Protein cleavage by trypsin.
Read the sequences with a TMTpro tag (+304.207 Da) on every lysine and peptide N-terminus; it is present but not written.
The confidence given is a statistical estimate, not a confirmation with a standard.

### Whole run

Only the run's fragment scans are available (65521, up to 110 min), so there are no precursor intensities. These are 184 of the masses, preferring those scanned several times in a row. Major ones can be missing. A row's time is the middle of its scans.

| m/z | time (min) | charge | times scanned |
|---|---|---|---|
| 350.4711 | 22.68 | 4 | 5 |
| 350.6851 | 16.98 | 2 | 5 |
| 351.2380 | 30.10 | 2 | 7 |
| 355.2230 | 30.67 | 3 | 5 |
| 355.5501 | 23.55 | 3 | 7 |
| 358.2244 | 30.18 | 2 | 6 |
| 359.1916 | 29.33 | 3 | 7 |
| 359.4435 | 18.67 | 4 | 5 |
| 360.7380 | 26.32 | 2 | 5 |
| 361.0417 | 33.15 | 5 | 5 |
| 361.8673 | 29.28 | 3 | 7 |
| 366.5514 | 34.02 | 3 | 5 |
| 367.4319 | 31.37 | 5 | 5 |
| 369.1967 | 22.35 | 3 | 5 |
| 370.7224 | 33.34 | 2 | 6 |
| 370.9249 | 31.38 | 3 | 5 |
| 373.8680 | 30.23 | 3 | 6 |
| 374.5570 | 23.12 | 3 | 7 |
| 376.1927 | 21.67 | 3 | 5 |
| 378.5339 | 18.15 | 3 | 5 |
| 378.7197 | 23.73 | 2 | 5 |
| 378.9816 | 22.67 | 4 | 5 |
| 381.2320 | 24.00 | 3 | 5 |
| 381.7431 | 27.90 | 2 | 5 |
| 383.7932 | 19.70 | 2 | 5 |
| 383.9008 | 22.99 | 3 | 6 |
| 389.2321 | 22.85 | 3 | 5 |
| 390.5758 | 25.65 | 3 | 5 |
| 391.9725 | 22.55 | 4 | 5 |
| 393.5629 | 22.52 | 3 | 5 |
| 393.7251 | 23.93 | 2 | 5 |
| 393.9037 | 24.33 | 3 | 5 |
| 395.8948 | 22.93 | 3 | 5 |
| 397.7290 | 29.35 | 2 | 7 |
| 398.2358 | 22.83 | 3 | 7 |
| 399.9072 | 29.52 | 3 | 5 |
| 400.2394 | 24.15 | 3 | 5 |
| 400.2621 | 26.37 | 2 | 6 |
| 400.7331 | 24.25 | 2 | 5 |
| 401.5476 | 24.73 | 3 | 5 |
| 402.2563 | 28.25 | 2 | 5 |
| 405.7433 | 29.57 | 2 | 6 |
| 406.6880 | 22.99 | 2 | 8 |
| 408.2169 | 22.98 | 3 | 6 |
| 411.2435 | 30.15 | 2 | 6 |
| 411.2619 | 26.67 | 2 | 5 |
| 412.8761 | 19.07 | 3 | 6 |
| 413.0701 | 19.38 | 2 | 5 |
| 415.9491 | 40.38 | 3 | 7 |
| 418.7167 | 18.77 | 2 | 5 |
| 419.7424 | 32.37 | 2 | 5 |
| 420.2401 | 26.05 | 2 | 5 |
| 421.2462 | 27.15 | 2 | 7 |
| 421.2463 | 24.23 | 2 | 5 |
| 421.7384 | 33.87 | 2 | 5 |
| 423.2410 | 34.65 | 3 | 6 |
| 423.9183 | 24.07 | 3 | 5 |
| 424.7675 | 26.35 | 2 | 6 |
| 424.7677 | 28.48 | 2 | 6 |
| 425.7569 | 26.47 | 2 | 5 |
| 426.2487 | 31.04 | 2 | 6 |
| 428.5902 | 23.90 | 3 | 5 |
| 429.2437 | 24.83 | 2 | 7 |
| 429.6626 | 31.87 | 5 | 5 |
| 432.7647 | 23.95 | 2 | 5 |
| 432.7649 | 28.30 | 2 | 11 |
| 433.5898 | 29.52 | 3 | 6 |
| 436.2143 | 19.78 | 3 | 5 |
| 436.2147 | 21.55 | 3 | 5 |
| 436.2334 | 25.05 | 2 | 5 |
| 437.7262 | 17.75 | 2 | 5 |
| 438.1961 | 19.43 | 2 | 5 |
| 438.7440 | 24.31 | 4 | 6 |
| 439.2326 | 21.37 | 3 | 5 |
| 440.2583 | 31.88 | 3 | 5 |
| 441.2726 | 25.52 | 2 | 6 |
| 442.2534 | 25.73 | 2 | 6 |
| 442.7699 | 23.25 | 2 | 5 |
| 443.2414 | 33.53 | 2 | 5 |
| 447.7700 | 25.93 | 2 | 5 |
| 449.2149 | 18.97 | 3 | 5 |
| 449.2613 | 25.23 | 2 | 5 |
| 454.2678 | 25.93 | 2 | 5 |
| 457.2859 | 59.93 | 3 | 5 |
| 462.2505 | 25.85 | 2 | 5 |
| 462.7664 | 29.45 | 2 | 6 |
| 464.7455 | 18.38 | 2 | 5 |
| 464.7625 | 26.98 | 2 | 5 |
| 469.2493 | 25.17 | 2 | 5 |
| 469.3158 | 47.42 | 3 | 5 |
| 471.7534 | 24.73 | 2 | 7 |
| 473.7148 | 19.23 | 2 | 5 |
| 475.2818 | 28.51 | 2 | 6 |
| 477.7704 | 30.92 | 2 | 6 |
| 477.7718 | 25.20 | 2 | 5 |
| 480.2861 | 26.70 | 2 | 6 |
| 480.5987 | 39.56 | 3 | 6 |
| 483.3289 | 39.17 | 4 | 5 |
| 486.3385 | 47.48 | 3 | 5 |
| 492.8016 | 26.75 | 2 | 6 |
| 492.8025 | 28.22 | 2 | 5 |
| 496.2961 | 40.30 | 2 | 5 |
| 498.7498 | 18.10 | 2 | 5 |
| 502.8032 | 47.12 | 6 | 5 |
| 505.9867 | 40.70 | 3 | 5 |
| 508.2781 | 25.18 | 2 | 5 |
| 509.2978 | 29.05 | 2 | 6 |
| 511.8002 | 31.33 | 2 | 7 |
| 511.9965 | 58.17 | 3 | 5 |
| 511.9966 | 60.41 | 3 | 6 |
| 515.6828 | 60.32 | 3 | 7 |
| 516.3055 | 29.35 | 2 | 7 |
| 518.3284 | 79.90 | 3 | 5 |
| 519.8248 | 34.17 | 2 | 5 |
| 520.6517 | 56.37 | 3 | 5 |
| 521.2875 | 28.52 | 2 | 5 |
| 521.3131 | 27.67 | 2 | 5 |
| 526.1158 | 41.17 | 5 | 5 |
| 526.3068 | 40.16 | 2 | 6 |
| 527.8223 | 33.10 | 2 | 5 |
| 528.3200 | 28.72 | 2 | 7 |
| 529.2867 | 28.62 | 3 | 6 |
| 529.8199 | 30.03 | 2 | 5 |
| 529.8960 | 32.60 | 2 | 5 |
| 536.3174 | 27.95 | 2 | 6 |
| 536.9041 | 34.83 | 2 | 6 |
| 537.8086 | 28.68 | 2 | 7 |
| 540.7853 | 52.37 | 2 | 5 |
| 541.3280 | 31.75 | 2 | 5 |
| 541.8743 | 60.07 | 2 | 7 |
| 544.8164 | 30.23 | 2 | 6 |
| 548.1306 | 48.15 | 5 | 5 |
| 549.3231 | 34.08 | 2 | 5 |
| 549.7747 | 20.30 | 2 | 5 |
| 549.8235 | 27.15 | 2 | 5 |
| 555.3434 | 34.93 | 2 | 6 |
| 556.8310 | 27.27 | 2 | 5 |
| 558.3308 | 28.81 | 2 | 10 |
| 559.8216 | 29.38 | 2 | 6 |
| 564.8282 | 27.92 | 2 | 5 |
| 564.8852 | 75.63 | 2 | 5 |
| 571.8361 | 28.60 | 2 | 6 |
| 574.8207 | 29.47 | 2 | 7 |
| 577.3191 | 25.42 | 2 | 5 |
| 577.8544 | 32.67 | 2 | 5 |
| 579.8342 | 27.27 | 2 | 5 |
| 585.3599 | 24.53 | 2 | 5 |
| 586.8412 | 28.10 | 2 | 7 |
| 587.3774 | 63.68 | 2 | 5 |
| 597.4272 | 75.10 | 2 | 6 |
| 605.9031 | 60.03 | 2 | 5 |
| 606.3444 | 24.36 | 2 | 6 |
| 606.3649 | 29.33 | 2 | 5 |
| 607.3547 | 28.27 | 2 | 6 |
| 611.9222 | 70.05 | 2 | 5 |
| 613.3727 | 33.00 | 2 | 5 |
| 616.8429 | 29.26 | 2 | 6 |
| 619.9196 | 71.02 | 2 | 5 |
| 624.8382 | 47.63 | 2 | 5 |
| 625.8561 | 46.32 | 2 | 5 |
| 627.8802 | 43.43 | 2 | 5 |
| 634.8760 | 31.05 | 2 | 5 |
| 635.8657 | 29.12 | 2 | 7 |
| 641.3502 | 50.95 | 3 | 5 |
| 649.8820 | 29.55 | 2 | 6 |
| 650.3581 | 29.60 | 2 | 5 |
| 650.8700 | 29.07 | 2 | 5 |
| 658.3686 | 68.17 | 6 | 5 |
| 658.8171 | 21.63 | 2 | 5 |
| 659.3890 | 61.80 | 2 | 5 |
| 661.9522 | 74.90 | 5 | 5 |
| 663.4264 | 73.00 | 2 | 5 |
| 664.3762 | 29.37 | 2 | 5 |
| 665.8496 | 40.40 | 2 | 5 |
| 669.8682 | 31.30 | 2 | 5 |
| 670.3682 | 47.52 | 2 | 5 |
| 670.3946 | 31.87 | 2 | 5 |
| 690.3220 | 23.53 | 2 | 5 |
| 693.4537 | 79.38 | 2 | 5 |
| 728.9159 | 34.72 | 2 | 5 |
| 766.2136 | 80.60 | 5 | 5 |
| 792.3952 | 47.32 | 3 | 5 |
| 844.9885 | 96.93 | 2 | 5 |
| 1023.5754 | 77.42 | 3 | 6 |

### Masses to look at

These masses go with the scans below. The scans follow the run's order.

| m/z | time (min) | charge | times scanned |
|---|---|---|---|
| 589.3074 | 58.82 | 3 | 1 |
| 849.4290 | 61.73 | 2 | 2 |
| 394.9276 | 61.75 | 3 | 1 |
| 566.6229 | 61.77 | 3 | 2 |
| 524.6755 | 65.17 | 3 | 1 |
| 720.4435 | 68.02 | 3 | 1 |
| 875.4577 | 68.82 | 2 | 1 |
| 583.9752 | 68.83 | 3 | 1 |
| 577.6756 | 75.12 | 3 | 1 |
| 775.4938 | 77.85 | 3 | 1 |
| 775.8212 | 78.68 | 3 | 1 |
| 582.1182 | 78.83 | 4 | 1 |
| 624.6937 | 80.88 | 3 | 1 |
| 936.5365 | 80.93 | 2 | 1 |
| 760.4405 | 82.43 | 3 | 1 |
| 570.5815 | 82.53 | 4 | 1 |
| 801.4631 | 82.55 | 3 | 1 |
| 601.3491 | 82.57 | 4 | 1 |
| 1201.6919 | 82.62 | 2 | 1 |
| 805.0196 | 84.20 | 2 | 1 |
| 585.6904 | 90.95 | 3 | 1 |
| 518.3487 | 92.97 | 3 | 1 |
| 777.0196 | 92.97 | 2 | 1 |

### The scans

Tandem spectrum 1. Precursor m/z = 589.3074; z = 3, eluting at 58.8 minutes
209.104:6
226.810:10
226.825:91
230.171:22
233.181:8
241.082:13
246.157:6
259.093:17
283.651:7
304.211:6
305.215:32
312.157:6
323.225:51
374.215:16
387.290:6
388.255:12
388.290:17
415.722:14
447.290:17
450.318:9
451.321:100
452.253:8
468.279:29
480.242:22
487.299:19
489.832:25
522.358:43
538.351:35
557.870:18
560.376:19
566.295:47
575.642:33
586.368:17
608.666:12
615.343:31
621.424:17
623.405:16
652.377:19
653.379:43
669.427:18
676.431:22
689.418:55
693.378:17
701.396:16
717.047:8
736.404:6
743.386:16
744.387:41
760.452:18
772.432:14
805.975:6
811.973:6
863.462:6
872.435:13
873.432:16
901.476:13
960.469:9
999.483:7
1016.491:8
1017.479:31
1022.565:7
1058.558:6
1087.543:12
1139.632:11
Fragment matches: 246.157 is y2 +AR, 374.215 is y3 +Q, 487.299 is y4 +L, 586.368 is y5 +V, 701.396 is y6 +D, 772.432 is y7 +A, 901.476 is y8 +E, 1087.543 is y10 +GE, 452.253 is b1 +M(+15.99), 566.295 is b2 +N, 736.404 is b4 +LG, 305.215 is intact tag
What it could be:
1) M(+15.99)NLGEEADVLQAR (confidence 90%)

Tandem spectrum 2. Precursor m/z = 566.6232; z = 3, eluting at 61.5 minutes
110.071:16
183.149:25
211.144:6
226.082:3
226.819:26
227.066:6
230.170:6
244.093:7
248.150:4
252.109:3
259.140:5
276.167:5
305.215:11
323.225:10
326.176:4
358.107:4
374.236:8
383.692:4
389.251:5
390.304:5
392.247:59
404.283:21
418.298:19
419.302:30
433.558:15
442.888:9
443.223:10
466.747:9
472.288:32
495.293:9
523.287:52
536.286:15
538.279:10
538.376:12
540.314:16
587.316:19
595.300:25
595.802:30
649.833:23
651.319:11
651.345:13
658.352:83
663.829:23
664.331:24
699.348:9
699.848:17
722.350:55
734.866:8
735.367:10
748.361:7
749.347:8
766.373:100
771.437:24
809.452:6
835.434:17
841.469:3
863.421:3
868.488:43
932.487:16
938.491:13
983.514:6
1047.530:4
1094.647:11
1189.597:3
Fragment matches: 276.167 is y2 +TR, 389.251 is y3 +L, 536.286 is y4 +M(+15.99), 651.319 is y5 +D, 722.350 is y6 +A, 835.434 is y7 +I, 932.487 is y8 +P, 466.747 is y8²⁺, 392.247 is b1 +S, 523.287 is b2 +M, 651.345 is b3 +Q, 766.373 is b4 +D, 863.421 is b5 +P, 259.140 is y2-NH3, 472.288 is y4-CH4SO, 587.316 is y5-CH4SO, 658.352 is y6-CH4SO, 771.437 is y7-CH4SO, 868.488 is y8-CH4SO, 983.514 is y9-CH4SO, 748.361 is b4-H2O, 749.347 is b4-NH3, 495.293 is a2, 305.215 is intact tag
What it could be:
1) SMQDPIADM(+15.99)LTR (confidence 99%)

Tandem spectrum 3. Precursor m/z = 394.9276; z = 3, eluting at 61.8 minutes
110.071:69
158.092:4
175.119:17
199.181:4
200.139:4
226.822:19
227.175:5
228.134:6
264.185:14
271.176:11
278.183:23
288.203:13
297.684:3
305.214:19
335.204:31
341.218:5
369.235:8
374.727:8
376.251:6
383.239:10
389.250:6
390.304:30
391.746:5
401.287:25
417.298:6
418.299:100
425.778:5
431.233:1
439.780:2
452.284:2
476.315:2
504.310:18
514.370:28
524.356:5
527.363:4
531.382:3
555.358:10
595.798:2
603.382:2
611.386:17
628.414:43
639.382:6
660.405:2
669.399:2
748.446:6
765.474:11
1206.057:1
Fragment matches: 175.119 is y1 +R, 288.203 is y2 +L, 401.287 is y3 +L, 514.370 is y4 +L, 628.414 is y5 +N, 765.474 is y6 +H, 383.239 is y6²⁺, 418.299 is b1 +L, 555.358 is b2 +H, 278.183 is b2²⁺, 669.399 is b3 +N, 335.204 is b3²⁺, 391.746 is b4²⁺ +L, 158.092 is y1-NH3, 271.176 is y2-NH3, 611.386 is y5-NH3, 748.446 is y6-NH3, 374.727 is y6-NH3²⁺, 390.304 is a1, 527.363 is a2, 389.250 is precursor-NH3³⁺, 199.181 is int(LL-CO), 200.139 is int(NL-CO), 227.175 is int(LL), 228.134 is int(NL), 341.218 is int(NLL), 110.071 is imm(H), 305.214 is intact tag
What it could be:
1) LHNLLLR (confidence 90%)

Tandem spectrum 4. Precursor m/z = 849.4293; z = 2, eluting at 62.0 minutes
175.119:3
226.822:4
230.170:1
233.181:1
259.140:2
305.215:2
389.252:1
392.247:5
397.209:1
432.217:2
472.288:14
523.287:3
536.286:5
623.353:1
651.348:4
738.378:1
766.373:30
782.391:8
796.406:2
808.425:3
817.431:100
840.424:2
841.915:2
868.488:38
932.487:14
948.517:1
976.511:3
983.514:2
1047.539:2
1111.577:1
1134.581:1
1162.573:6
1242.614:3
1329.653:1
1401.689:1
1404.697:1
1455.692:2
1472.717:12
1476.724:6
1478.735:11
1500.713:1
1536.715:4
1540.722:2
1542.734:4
The same neutral mass as scan 2, at another charge and at about the same time. Shared peaks include that scan's b1, b2, b3, b4, y3, y4 and y8.
Fragment matches: 175.119 is y1 +R, 389.252 is y3 +LT, 536.286 is y4 +M(+15.99), 932.487 is y8, 392.247 is b1 +S, 523.287 is b2 +M, 651.348 is b3 +Q, 766.373 is b4 +D, 976.511 is b6 +PI, 1047.539 is b7 +A, 1162.573 is b8 +D, 259.140 is y2-NH3, 472.288 is y4-CH4SO, 817.431 is y7-H2O, 868.488 is y8-CH4SO, 983.514 is y9-CH4SO, 1111.577 is y10-CH4SO, 1242.614 is y11-CH4SO, 623.353 is a3, 738.378 is a4, 948.517 is a6, 1134.581 is a8, 840.424 is precursor-H2O²⁺, 397.209 is int(DPIA), 305.215 is intact tag
What it could be:
1) SMQDPIADM(+15.99)LTR (confidence 99%)

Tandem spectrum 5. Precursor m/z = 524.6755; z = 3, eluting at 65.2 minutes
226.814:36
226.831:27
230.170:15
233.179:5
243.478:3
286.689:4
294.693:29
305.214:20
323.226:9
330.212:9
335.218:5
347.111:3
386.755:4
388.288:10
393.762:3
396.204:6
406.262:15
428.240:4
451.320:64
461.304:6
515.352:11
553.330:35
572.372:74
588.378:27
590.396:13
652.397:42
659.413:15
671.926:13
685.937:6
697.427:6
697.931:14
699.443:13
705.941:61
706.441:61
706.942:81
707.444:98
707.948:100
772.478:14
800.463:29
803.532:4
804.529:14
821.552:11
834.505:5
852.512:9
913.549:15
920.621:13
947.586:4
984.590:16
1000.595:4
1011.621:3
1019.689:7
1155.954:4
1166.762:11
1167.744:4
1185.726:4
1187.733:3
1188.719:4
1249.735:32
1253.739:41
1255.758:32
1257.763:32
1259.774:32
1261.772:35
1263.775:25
Fragment matches: 821.552 is y4, 920.621 is y5 +V, 1019.689 is y6 +V, 1166.762 is y7 +F, 406.262 is b1 +T, 553.330 is b2 +F, 652.397 is b3 +V, 852.512 is b5 +VT, 590.396 is y2-NH3, 804.529 is y4-NH3, 834.505 is b5-H2O, 947.586 is b6-H2O, 305.214 is intact tag
What it could be:
1) TFVVTLKR (confidence 90%)

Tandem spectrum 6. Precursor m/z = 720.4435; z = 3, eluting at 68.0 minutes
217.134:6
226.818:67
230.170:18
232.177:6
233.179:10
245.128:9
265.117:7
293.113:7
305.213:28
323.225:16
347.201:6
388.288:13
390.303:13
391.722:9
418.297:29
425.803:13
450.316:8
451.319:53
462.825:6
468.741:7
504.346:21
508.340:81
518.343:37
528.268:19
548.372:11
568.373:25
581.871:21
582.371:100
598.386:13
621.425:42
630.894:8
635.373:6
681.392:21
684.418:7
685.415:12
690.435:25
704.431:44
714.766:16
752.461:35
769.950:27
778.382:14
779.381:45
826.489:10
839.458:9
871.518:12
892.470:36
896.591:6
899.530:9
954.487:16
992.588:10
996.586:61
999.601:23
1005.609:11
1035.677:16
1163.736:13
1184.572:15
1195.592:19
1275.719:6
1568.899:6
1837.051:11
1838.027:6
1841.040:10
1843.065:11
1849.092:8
Fragment matches: 451.319 is y1 +K, 508.340 is y2 +G, 621.425 is y3 +I, 752.461 is y4 +M, 899.530 is y5 +F, 996.586 is y6 +P, 871.518 is y10²⁺, 418.297 is b1 +I, 425.803 is b2²⁺ +K, 1035.677 is b4 +GQ, 518.343 is b4²⁺, 1163.736 is b5 +Q, 582.371 is b5²⁺, 630.894 is b6²⁺ +P, 704.431 is b7²⁺ +F, 769.950 is b8²⁺ +M, 826.489 is b9²⁺ +I, 390.303 is a1, 714.766 is precursor-NH3³⁺, 217.134 is int(PF-CO), 245.128 is int(PF), 305.213 is intact tag
What it could be:
1) IKGQQPFMIGK (confidence 99%)
Apparently also in the isolation window: NGSTDIYEYESFK (3+, m/z 721.04): 598.386 is y2, 685.415 is y3, 779.381 is b5, 892.470 is b6, 1184.572 is b8

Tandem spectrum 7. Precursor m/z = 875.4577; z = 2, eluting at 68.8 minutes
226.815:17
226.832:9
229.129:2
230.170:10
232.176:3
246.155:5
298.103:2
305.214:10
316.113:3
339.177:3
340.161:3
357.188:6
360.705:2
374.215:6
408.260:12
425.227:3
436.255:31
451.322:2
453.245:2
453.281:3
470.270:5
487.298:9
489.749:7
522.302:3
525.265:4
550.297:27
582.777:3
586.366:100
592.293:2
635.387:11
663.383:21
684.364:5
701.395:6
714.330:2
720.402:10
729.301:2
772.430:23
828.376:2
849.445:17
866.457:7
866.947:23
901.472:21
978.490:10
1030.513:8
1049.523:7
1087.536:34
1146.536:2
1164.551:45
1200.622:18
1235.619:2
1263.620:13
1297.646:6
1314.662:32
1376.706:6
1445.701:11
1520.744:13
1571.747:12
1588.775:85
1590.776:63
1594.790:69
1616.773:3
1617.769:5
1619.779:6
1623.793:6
Compared with scan 1, this peptide measures about 16.00 Da lighter. The peaks in common include that scan's y2, y3, y4, y5, y6, y7, y8 and y10. Shifted by that mass: that scan's b1 to 436.255, b2 to 550.297, b4 to 720.402.
Fragment matches: 246.155 is y2 +AR, 374.215 is y3 +Q, 487.298 is y4 +L, 586.366 is y5 +V, 701.395 is y6 +D, 772.430 is y7 +A, 901.472 is y8 +E, 1030.513 is y9 +E, 1087.536 is y10 +G, 1200.622 is y11 +L, 1314.662 is y12 +N, 436.255 is b1 +M, 550.297 is b2 +N, 663.383 is b3 +L, 720.402 is b4 +G, 849.445 is b5 +E, 978.490 is b6 +E, 1049.523 is b7 +A, 1164.551 is b8 +D, 1263.620 is b9 +V, 1376.706 is b10 +L, 229.129 is y2-NH3, 357.188 is y3-NH3, 470.270 is y4-NH3, 684.364 is y6-NH3, 1297.646 is y12-NH3, 1146.536 is b8-H2O, 408.260 is a1, 522.302 is a2, 635.387 is a3, 1235.619 is a9, 866.457 is precursor-H2O²⁺, 866.947 is precursor-NH3²⁺, 298.103 is int(GEE-H2O), 316.113 is int(GEE), 305.214 is intact tag
What it could be:
1) MNLGEEADVLQAR (confidence 99%)

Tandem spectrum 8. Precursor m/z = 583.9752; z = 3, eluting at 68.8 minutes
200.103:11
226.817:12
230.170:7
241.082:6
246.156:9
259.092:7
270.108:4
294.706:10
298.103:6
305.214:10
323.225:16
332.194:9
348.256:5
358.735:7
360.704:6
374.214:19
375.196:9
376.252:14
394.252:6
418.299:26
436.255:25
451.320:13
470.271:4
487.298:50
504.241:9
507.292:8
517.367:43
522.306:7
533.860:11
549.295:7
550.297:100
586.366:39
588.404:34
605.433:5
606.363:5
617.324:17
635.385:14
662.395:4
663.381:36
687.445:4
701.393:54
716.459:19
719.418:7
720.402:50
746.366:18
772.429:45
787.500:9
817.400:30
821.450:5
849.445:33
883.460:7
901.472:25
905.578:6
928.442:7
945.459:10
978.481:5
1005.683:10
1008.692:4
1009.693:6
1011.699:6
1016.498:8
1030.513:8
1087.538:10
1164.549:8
The same neutral mass as scan 7, at another charge and at about the same time. The peaks in common include scan 7's y3, y4, y5, y6, y7, y8, y9 and y10.
Fragment matches: 246.156 is y2 +AR, 374.214 is y3 +Q, 487.298 is y4 +L, 586.366 is y5 +V, 701.393 is y6 +D, 772.429 is y7 +A, 901.472 is y8 +E, 1030.513 is y9 +E, 1087.538 is y10 +G, 436.255 is b1 +M, 550.297 is b2 +N, 663.381 is b3 +L, 720.402 is b4 +G, 849.445 is b5 +E, 978.481 is b6 +E, 1164.549 is b8 +AD, 470.271 is y4-NH3, 883.460 is y8-H2O, 522.306 is a2, 635.385 is a3, 821.450 is a5, 200.103 is int(QA), 241.082 is int(EE-H2O), 259.092 is int(EE), 305.214 is intact tag
What it could be:
1) MNLGEEADVLQAR (confidence 99%)

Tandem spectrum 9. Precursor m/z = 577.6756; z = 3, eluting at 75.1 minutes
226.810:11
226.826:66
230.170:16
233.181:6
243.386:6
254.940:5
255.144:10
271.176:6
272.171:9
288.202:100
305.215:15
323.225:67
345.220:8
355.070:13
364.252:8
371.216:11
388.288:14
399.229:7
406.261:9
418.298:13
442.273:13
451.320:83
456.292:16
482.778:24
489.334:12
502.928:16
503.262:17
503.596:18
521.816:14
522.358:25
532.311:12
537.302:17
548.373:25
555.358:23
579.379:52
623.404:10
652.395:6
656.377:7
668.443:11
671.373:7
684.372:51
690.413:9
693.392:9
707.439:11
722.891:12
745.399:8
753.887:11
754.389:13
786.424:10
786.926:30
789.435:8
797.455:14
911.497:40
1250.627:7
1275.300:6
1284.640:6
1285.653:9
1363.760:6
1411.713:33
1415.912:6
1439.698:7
Fragment matches: 451.320 is y1 +K, 522.358 is y2 +A, 579.379 is y3 +G, 707.439 is y4 +Q, 406.261 is b1 +T, 537.302 is b2 +M, 684.372 is b3 +F, 797.455 is b4 +I, 911.497 is b6 +GG, 690.413 is y4-NH3, 656.377 is a3, 305.215 is intact tag
What it could be:
1) TMFIGGLQGAK (confidence 99%)

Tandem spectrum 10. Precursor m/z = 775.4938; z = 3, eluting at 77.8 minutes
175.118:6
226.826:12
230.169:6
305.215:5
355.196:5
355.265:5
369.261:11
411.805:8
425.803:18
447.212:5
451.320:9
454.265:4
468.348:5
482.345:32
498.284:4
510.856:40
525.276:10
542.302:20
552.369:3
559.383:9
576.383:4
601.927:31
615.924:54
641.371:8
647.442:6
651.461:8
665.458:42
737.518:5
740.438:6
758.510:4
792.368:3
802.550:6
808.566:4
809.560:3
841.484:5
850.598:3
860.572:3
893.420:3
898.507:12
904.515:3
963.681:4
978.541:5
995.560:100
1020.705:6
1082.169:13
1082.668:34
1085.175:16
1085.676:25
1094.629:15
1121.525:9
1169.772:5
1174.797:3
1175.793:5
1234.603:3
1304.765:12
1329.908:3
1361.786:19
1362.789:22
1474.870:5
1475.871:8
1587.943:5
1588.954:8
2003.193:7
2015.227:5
Fragment matches: 175.118 is y1 +R, 542.302 is y5, 641.371 is y6 +V, 740.438 is y7 +V, 841.484 is y8 +T, 898.507 is y9 +G, 995.560 is y10 +P, 498.284 is y10²⁺, 1094.629 is y11 +V, 1304.765 is y13 +PI, 1361.786 is y14 +G, 1474.870 is y15 +L, 1587.943 is y16 +L, 737.518 is b1 +K, 369.261 is b1²⁺, 850.598 is b2 +L, 425.803 is b2²⁺, 963.681 is b3 +L, 482.345 is b3²⁺, 1020.705 is b4 +G, 510.856 is b4²⁺, 559.383 is b5²⁺ +P, 615.924 is b6²⁺ +I, 1329.908 is b7 +V, 665.458 is b7²⁺, 525.276 is y5-NH3, 978.541 is y10-NH3, 355.196 is int(VPGT), 454.265 is int(PGTVV), 305.215 is intact tag, 1362.789 is y14 13C, 1475.871 is y15 13C, 1588.954 is y16 13C
What it could be:
1) KLLGPIVPGTVVPNGVR (confidence 99%)

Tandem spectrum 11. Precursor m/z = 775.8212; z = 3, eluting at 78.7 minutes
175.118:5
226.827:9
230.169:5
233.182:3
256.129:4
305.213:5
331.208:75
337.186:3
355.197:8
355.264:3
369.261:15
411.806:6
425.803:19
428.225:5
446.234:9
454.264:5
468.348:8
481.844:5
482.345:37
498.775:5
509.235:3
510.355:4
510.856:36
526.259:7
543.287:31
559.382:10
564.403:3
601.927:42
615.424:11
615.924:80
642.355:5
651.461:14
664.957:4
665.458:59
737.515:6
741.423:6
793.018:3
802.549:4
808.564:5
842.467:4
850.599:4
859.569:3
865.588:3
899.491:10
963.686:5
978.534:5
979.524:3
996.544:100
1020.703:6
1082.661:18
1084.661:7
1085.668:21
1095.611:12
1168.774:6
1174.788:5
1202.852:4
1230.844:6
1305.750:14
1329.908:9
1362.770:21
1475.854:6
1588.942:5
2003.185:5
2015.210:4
Against scan 10, this peptide measures about 0.98 Da heavier. Recurring here: that scan's b3²⁺, b4, b4²⁺, b5²⁺, b6²⁺, b7, b7²⁺ and y1. Shifted by that mass: scan 10's y5 to 543.287, y6 to 642.355, y7 to 741.423, y8 to 842.467, y9 to 899.491.
Fragment matches: 175.118 is y1 +R, 331.208 is y3 +GV, 446.234 is y4 +N(+0.98), 543.287 is y5 +P, 642.355 is y6 +V, 741.423 is y7 +V, 842.467 is y8 +T, 899.491 is y9 +G, 996.544 is y10 +P, 498.775 is y10²⁺, 1095.611 is y11 +V, 1305.750 is y13 +PI, 1362.770 is y14 +G, 1475.854 is y15 +L, 1588.942 is y16 +L, 737.515 is b1 +K, 369.261 is b1²⁺, 850.599 is b2 +L, 425.803 is b2²⁺, 963.686 is b3 +L, 482.345 is b3²⁺, 1020.703 is b4 +G, 510.856 is b4²⁺, 559.382 is b5²⁺ +P, 1230.844 is b6 +I, 615.924 is b6²⁺, 1329.908 is b7 +V, 665.458 is b7²⁺, 793.018 is b10²⁺ +PGT, 428.225 is y4-H2O, 526.259 is y5-NH3, 978.534 is y10-H2O, 979.524 is y10-NH3, 1202.852 is a6, 256.129 is int(PGT), 355.197 is int(VPGT), 454.264 is int(PGTVV), 305.213 is intact tag
What it could be:
1) KLLGPIVPGTVVPN(+0.98)GVR (confidence 99%)

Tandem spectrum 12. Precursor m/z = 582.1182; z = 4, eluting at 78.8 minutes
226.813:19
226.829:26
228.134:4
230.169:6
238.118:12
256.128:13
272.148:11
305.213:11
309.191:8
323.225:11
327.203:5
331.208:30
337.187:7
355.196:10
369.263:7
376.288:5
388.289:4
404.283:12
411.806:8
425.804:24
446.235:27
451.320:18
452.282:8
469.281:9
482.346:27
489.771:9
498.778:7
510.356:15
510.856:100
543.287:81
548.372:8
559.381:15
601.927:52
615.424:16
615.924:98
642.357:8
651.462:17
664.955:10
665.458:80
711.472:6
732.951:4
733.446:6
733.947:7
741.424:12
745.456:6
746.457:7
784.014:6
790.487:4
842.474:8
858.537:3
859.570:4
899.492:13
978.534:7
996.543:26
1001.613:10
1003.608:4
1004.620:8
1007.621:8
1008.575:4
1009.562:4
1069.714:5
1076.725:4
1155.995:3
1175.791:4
Same neutral mass as scan 11, in a different charge state and at about the same time. Shared peaks include that scan's y4, y5, y6, y7, y8, y9, y10 and y10²⁺.
Fragment matches: 331.208 is y3 +GVR, 446.235 is y4 +N(+0.98), 543.287 is y5 +P, 272.148 is y5²⁺, 642.357 is y6 +V, 741.424 is y7 +V, 842.474 is y8 +T, 899.492 is y9 +G, 996.543 is y10 +P, 498.778 is y10²⁺, 369.263 is b1²⁺ +K, 425.804 is b2²⁺ +L, 482.346 is b3²⁺ +L, 510.856 is b4²⁺ +G, 559.381 is b5²⁺ +P, 615.924 is b6²⁺ +I, 665.458 is b7²⁺ +V, 978.534 is y10-H2O, 489.771 is y10-H2O²⁺, 784.014 is b10-H2O²⁺, 238.118 is int(PGT-H2O), 256.128 is int(PGT), 355.196 is int(VPGT), 305.213 is intact tag
What it could be:
1) KLLGPIVPGTVVPN(+0.98)GVR (confidence 99%)

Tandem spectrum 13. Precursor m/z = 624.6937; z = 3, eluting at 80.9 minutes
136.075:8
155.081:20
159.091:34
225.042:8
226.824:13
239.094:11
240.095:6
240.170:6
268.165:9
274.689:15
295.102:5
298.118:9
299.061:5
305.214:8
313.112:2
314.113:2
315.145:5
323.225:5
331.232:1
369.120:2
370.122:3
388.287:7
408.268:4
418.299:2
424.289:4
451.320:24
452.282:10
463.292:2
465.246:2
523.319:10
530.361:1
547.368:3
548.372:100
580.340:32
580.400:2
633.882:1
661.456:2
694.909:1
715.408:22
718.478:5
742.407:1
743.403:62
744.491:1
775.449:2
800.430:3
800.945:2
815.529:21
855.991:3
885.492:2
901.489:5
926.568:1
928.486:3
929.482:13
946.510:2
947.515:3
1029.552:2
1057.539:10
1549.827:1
Fragment matches: 451.320 is y1 +K, 548.372 is y2 +P, 274.689 is y2²⁺, 661.456 is y3 +L, 331.232 is y3²⁺, 718.478 is y4 +G, 815.529 is y5 +P, 408.268 is y5²⁺, 452.282 is b1 +F, 523.319 is b2 +A, 580.340 is b3 +G, 743.403 is b4 +Y, 929.482 is b5 +W, 1057.539 is b6 +Q, 530.361 is y2-H2O, 926.568 is y6-NH3, 424.289 is a1, 715.408 is a4, 901.489 is a5, 1029.552 is a6, 155.081 is int(PG), 268.165 is int(PGL), 315.145 is int(WQ), 136.075 is imm(Y), 159.091 is imm(W), 305.214 is intact tag
What it could be:
1) FAGYWQPGLPK (confidence 99%)

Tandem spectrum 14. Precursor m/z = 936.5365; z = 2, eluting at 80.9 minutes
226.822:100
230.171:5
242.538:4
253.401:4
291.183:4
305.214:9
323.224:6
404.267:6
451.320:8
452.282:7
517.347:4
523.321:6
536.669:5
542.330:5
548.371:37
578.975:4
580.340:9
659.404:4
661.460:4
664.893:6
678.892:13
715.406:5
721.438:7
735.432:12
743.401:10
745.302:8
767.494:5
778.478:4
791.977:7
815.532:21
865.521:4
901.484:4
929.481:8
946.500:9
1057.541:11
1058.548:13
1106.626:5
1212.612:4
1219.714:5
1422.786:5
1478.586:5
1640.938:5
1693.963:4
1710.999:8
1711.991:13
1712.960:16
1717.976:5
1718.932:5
The same neutral mass as scan 13, at another charge and at about the same time. The peaks in common include that scan's b3, b4, b5, b6, y1, y2, y3 and y5.
Fragment matches: 451.320 is y1 +K, 548.371 is y2 +P, 661.460 is y3 +L, 815.532 is y5 +PG, 452.282 is b1 +F, 523.321 is b2 +A, 580.340 is b3 +G, 743.401 is b4 +Y, 929.481 is b5 +W, 1057.541 is b6 +Q, 715.406 is a4, 901.484 is a5, 305.214 is intact tag, 1058.548 is b6 13C
What it could be:
1) FAGYWQPGLPK (confidence 99%)

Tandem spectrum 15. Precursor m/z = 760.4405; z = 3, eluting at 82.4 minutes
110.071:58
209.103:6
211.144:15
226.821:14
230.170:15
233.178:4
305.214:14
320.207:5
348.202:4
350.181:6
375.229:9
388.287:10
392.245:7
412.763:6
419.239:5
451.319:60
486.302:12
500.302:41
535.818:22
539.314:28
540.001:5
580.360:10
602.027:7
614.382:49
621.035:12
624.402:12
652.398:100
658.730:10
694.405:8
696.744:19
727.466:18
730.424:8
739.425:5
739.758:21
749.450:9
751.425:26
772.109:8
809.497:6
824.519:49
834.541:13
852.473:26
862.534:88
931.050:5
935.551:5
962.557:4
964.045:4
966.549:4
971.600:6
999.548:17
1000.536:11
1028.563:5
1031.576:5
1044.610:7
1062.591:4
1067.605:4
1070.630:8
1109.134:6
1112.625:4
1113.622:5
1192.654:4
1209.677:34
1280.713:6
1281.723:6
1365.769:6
Fragment matches: 451.319 is y1 +K, 580.360 is y2 +E, 694.405 is y3 +N, 751.425 is y4 +G, 852.473 is y5 +T, 999.548 is y6 +F, 1112.625 is y7 +I, 1209.677 is y8 +P, 1280.713 is y9 +A, 392.245 is b1 +S, 539.314 is b2 +F, 652.398 is b3 +I, 749.450 is b4 +P, 862.534 is b5 +L, 500.302 is b6²⁺ +H, 1070.630 is b7 +A, 535.818 is b7²⁺, 1192.654 is y8-NH3, 624.402 is a3, 834.541 is a5, 209.103 is int(HA), 211.144 is int(IP), 348.202 is int(PLH), 419.239 is int(PLHA), 110.071 is imm(H), 305.214 is intact tag, 1113.622 is y7 13C, 1281.723 is y9 13C
What it could be:
1) SFIPLHAPIFTGNEK (confidence 99%)

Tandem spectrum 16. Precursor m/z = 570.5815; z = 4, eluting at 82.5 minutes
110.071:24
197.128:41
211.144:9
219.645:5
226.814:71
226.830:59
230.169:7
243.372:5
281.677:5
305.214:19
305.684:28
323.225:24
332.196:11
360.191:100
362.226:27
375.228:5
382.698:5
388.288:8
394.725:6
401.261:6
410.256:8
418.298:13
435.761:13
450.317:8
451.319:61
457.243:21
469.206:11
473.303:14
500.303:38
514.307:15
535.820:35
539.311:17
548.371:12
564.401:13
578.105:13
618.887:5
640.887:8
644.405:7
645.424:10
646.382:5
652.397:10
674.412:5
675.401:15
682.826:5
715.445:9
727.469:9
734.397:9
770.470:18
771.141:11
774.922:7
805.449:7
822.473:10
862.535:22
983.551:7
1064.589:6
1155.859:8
Same neutral mass as scan 15, in a different charge state and at about the same time. The peaks in common include that scan's b2, b3, b5, b6²⁺, b7²⁺ and y1.
Fragment matches: 451.319 is y1 +K, 539.311 is b2 +SF, 652.397 is b3 +I, 862.535 is b5 +PL, 500.303 is b6²⁺ +H, 535.820 is b7²⁺ +A, 640.887 is b9²⁺ +PI, 281.677 is y2-H2O²⁺, 734.397 is y4-NH3, 805.449 is y12-H2O²⁺, 110.071 is imm(H), 305.214 is intact tag
What it could be:
1) SFIPLHAPIFTGNEK (confidence 99%)

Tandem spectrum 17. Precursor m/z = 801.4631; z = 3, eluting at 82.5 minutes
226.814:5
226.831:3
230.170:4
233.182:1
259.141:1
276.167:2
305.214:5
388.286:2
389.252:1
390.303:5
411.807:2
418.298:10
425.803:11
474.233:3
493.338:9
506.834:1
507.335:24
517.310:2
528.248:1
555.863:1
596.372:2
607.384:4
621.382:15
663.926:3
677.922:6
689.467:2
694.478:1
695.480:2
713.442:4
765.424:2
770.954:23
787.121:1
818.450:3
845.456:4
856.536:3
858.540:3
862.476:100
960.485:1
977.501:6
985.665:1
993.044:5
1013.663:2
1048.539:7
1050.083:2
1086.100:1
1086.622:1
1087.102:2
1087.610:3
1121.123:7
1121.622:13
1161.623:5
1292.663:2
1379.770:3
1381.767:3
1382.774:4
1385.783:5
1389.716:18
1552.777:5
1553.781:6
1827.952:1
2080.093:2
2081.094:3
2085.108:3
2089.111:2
Fragment matches: 276.167 is y2 +TR, 389.252 is y3 +L, 517.310 is y4 +Q, 765.424 is y6 +TF, 862.476 is y7 +P, 977.501 is y8 +D, 1048.539 is y9 +A, 1161.623 is y10 +L, 1292.663 is y11 +M, 1389.716 is y12 +P, 1552.777 is y13 +Y, 993.044 is y14²⁺ +K, 418.298 is b1 +I, 425.803 is b2²⁺ +K, 1013.663 is b3 +Y, 507.335 is b3²⁺, 555.863 is b4²⁺ +P, 621.382 is b5²⁺ +M, 677.922 is b6²⁺ +L, 713.442 is b7²⁺ +A, 770.954 is b8²⁺ +D, 259.141 is y2-NH3, 845.456 is y7-NH3, 960.485 is y8-NH3, 390.303 is a1, 985.665 is a3, 474.233 is int(PTFQ), 528.248 is int(PMLAD), 596.372 is int(KY), 305.214 is intact tag, 1553.781 is y13 13C
What it could be:
1) IKYPMLADPTFQLTR (confidence 99%)

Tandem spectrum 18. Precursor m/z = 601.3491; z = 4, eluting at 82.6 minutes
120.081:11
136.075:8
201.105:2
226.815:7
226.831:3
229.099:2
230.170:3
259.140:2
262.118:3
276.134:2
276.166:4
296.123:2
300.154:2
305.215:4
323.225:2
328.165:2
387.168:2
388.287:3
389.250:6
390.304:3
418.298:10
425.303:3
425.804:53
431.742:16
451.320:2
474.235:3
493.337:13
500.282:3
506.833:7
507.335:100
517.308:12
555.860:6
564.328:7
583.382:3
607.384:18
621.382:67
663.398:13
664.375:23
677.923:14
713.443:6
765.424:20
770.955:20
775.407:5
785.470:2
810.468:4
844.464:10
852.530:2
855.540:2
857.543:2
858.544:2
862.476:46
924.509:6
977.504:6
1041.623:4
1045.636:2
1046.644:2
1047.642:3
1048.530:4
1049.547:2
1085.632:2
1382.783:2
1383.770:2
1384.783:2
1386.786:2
The same neutral mass as scan 17, at another charge and at about the same time. Recurring here: scan 17's b7²⁺, b8²⁺, y2, y3, y4, y6, y7 and y8.
Fragment matches: 276.166 is y2 +TR, 389.250 is y3 +L, 517.308 is y4 +Q, 664.375 is y5 +F, 765.424 is y6 +T, 862.476 is y7 +P, 431.742 is y7²⁺, 977.504 is y8 +D, 418.298 is b1 +I, 425.804 is b2²⁺ +K, 507.335 is b3²⁺ +Y, 555.860 is b4²⁺ +P, 621.382 is b5²⁺ +M, 677.923 is b6²⁺ +L, 713.443 is b7²⁺ +A, 770.955 is b8²⁺ +D, 259.140 is y2-NH3, 500.282 is y4-NH3, 844.464 is y7-H2O, 390.304 is a1, 201.105 is int(PM-CO), 229.099 is int(PM), 276.134 is int(FQ), 300.154 is int(LAD), 474.235 is int(PTFQ), 120.081 is imm(F), 136.075 is imm(Y), 305.215 is intact tag
What it could be:
1) IKYPMLADPTFQLTR (confidence 99%)

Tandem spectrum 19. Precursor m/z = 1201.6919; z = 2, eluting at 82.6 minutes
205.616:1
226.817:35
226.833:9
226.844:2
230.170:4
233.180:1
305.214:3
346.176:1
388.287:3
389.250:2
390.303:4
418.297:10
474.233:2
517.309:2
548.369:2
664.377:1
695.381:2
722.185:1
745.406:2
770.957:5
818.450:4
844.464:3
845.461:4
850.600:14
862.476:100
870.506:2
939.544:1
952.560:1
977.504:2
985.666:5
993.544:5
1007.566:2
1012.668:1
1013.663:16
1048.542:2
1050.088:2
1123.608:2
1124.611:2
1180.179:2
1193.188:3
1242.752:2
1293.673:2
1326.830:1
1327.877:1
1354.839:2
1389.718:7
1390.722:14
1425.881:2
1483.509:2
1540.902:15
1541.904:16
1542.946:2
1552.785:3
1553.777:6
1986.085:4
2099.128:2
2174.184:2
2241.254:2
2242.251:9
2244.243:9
Same neutral mass as scan 17, at another charge and at about the same time. The peaks in common include that scan's b8²⁺, y3, y4, y7, y8, y9, y12 and y13.
Fragment matches: 389.250 is y3 +LTR, 517.309 is y4 +Q, 664.377 is y5 +F, 862.476 is y7 +PT, 977.504 is y8 +D, 1048.542 is y9 +A, 1389.718 is y12 +PML, 1552.785 is y13 +Y, 418.297 is b1 +I, 850.600 is b2 +K, 1013.663 is b3 +Y, 1354.839 is b6 +PML, 1425.881 is b7 +A, 1540.902 is b8 +D, 770.957 is b8²⁺, 1007.566 is b12²⁺, 844.464 is y7-H2O, 390.303 is a1, 985.666 is a3, 346.176 is int(PTF), 474.233 is int(PTFQ), 305.214 is intact tag, 1541.904 is b8 13C
What it could be:
1) IKYPMLADPTFQLTR (confidence 99%)

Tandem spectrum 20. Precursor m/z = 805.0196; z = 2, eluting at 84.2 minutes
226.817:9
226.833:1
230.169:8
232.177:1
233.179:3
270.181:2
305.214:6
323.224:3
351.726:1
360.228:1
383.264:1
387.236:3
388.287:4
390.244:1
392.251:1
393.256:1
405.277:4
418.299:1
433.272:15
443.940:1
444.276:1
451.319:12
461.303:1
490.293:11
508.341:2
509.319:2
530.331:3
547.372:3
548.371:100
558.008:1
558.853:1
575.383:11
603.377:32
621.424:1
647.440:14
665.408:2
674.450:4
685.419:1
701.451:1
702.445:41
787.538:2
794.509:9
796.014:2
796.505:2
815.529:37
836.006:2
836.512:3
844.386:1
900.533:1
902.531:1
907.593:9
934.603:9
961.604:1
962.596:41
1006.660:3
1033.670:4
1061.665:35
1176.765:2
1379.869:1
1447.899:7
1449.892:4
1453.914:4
Fragment matches: 451.319 is y1 +K, 548.371 is y2 +P, 647.440 is y3 +V, 794.509 is y4 +F, 907.593 is y5 +L, 1006.660 is y6 +V, 1176.765 is y8 +GL, 433.272 is b1 +Q, 490.293 is b2 +G, 603.377 is b3 +L, 702.445 is b4 +V, 815.529 is b5 +L, 962.596 is b6 +F, 1061.665 is b7 +V, 685.419 is b4-NH3, 405.277 is a1, 575.383 is a3, 674.450 is a4, 787.538 is a5, 934.603 is a6, 1033.670 is a7, 796.014 is precursor-H2O²⁺, 796.505 is precursor-NH3²⁺, 270.181 is int(GLV), 360.228 is int(VLF), 383.264 is int(GLVL), 305.214 is intact tag
What it could be:
1) QGLVLFVPK (confidence 99%)

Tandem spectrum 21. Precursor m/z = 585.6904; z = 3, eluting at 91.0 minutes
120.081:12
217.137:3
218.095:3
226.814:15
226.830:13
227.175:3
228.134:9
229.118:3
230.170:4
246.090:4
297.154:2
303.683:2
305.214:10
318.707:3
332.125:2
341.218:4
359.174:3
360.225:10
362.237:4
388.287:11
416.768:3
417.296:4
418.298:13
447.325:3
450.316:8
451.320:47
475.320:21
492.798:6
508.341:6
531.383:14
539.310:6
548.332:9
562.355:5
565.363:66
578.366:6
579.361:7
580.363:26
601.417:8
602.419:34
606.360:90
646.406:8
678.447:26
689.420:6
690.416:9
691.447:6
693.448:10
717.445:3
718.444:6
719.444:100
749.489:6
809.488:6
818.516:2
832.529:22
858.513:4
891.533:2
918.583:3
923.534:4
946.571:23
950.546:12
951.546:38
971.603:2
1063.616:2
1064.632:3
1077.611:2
Fragment matches: 451.320 is y1 +K, 565.363 is y2 +N, 678.447 is y3 +L, 809.488 is y4 +M, 923.534 is y5 +N, 362.237 is b1 +G, 475.320 is b2 +L, 606.360 is b3 +M, 719.444 is b4 +L, 832.529 is b5 +L, 946.571 is b6 +N, 1077.611 is b7 +M, 548.332 is y2-NH3, 447.325 is a2, 578.366 is a3, 691.447 is a4, 218.095 is int(NM-CO), 227.175 is int(LL), 228.134 is int(LN), 246.090 is int(NM), 341.218 is int(LLN), 359.174 is int(LNM), 305.214 is intact tag
What it could be:
1) GLMLLNMLNK (confidence 99%)

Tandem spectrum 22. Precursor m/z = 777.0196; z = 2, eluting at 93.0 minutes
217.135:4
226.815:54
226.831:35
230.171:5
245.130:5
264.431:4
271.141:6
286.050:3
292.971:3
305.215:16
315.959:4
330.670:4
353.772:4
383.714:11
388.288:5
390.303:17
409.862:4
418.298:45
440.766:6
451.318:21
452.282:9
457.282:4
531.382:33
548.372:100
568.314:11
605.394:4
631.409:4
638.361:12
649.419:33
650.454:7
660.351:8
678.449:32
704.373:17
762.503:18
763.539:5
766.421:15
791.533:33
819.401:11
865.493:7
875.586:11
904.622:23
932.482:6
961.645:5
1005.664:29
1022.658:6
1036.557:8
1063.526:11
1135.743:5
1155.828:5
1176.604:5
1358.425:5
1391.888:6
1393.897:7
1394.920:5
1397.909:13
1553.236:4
Fragment matches: 451.318 is y1 +K, 548.372 is y2 +P, 649.419 is y3 +T, 762.503 is y4 +L, 875.586 is y5 +L, 1022.658 is y6 +F, 1135.743 is y7 +L, 418.298 is b1 +I, 531.382 is b2 +L, 678.449 is b3 +F, 791.533 is b4 +L, 904.622 is b5 +L, 1005.664 is b6 +T, 631.409 is y3-H2O, 390.303 is a1, 650.454 is a3, 763.539 is a4, 305.215 is intact tag
What it could be:
1) ILFLLTPK (confidence 99%)

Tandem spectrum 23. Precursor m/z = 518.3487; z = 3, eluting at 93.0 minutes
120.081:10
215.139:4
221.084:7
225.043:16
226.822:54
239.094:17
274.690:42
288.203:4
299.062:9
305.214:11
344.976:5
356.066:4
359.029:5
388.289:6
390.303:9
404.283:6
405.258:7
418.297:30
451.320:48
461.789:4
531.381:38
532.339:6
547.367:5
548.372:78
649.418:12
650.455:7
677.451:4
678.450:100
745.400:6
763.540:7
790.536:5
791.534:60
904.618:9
The same neutral mass as scan 22, at another charge and at about the same time. The peaks in common include that scan's b1, b2, b3, b4, b5, y1, y2 and y3.
Fragment matches: 451.320 is y1 +K, 548.372 is y2 +P, 274.690 is y2²⁺, 649.418 is y3 +T, 418.297 is b1 +I, 531.381 is b2 +L, 678.450 is b3 +F, 791.534 is b4 +L, 904.618 is b5 +L, 390.303 is a1, 650.455 is a3, 763.540 is a4, 215.139 is int(LT), 120.081 is imm(F), 305.214 is intact tag
What it could be:
1) ILFLLTPK (confidence 99%)

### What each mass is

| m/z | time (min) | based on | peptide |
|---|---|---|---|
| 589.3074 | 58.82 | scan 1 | M(+15.99)NLGEEADVLQAR |
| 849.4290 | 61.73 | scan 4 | SMQDPIADM(+15.99)LTR |
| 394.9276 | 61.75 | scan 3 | LHNLLLR |
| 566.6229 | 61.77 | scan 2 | SMQDPIADM(+15.99)LTR |
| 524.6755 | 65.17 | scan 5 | TFVVTLKR |
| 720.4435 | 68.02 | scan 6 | IKGQQPFMIGK |
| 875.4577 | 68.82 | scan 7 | MNLGEEADVLQAR |
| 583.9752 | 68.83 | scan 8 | MNLGEEADVLQAR |
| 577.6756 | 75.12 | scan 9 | TMFIGGLQGAK |
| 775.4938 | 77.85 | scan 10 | KLLGPIVPGTVVPNGVR |
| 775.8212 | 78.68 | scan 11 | KLLGPIVPGTVVPN(+0.98)GVR |
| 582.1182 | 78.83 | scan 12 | KLLGPIVPGTVVPN(+0.98)GVR |
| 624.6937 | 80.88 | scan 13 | FAGYWQPGLPK |
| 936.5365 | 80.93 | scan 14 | FAGYWQPGLPK |
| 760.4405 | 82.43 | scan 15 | SFIPLHAPIFTGNEK |
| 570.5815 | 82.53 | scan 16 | SFIPLHAPIFTGNEK |
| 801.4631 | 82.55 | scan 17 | IKYPMLADPTFQLTR |
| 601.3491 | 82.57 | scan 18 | IKYPMLADPTFQLTR |
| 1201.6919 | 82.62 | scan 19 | IKYPMLADPTFQLTR |
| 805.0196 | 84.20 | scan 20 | QGLVLFVPK |
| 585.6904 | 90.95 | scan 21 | GLMLLNMLNK |
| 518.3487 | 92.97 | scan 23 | ILFLLTPK |
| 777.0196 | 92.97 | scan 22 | ILFLLTPK |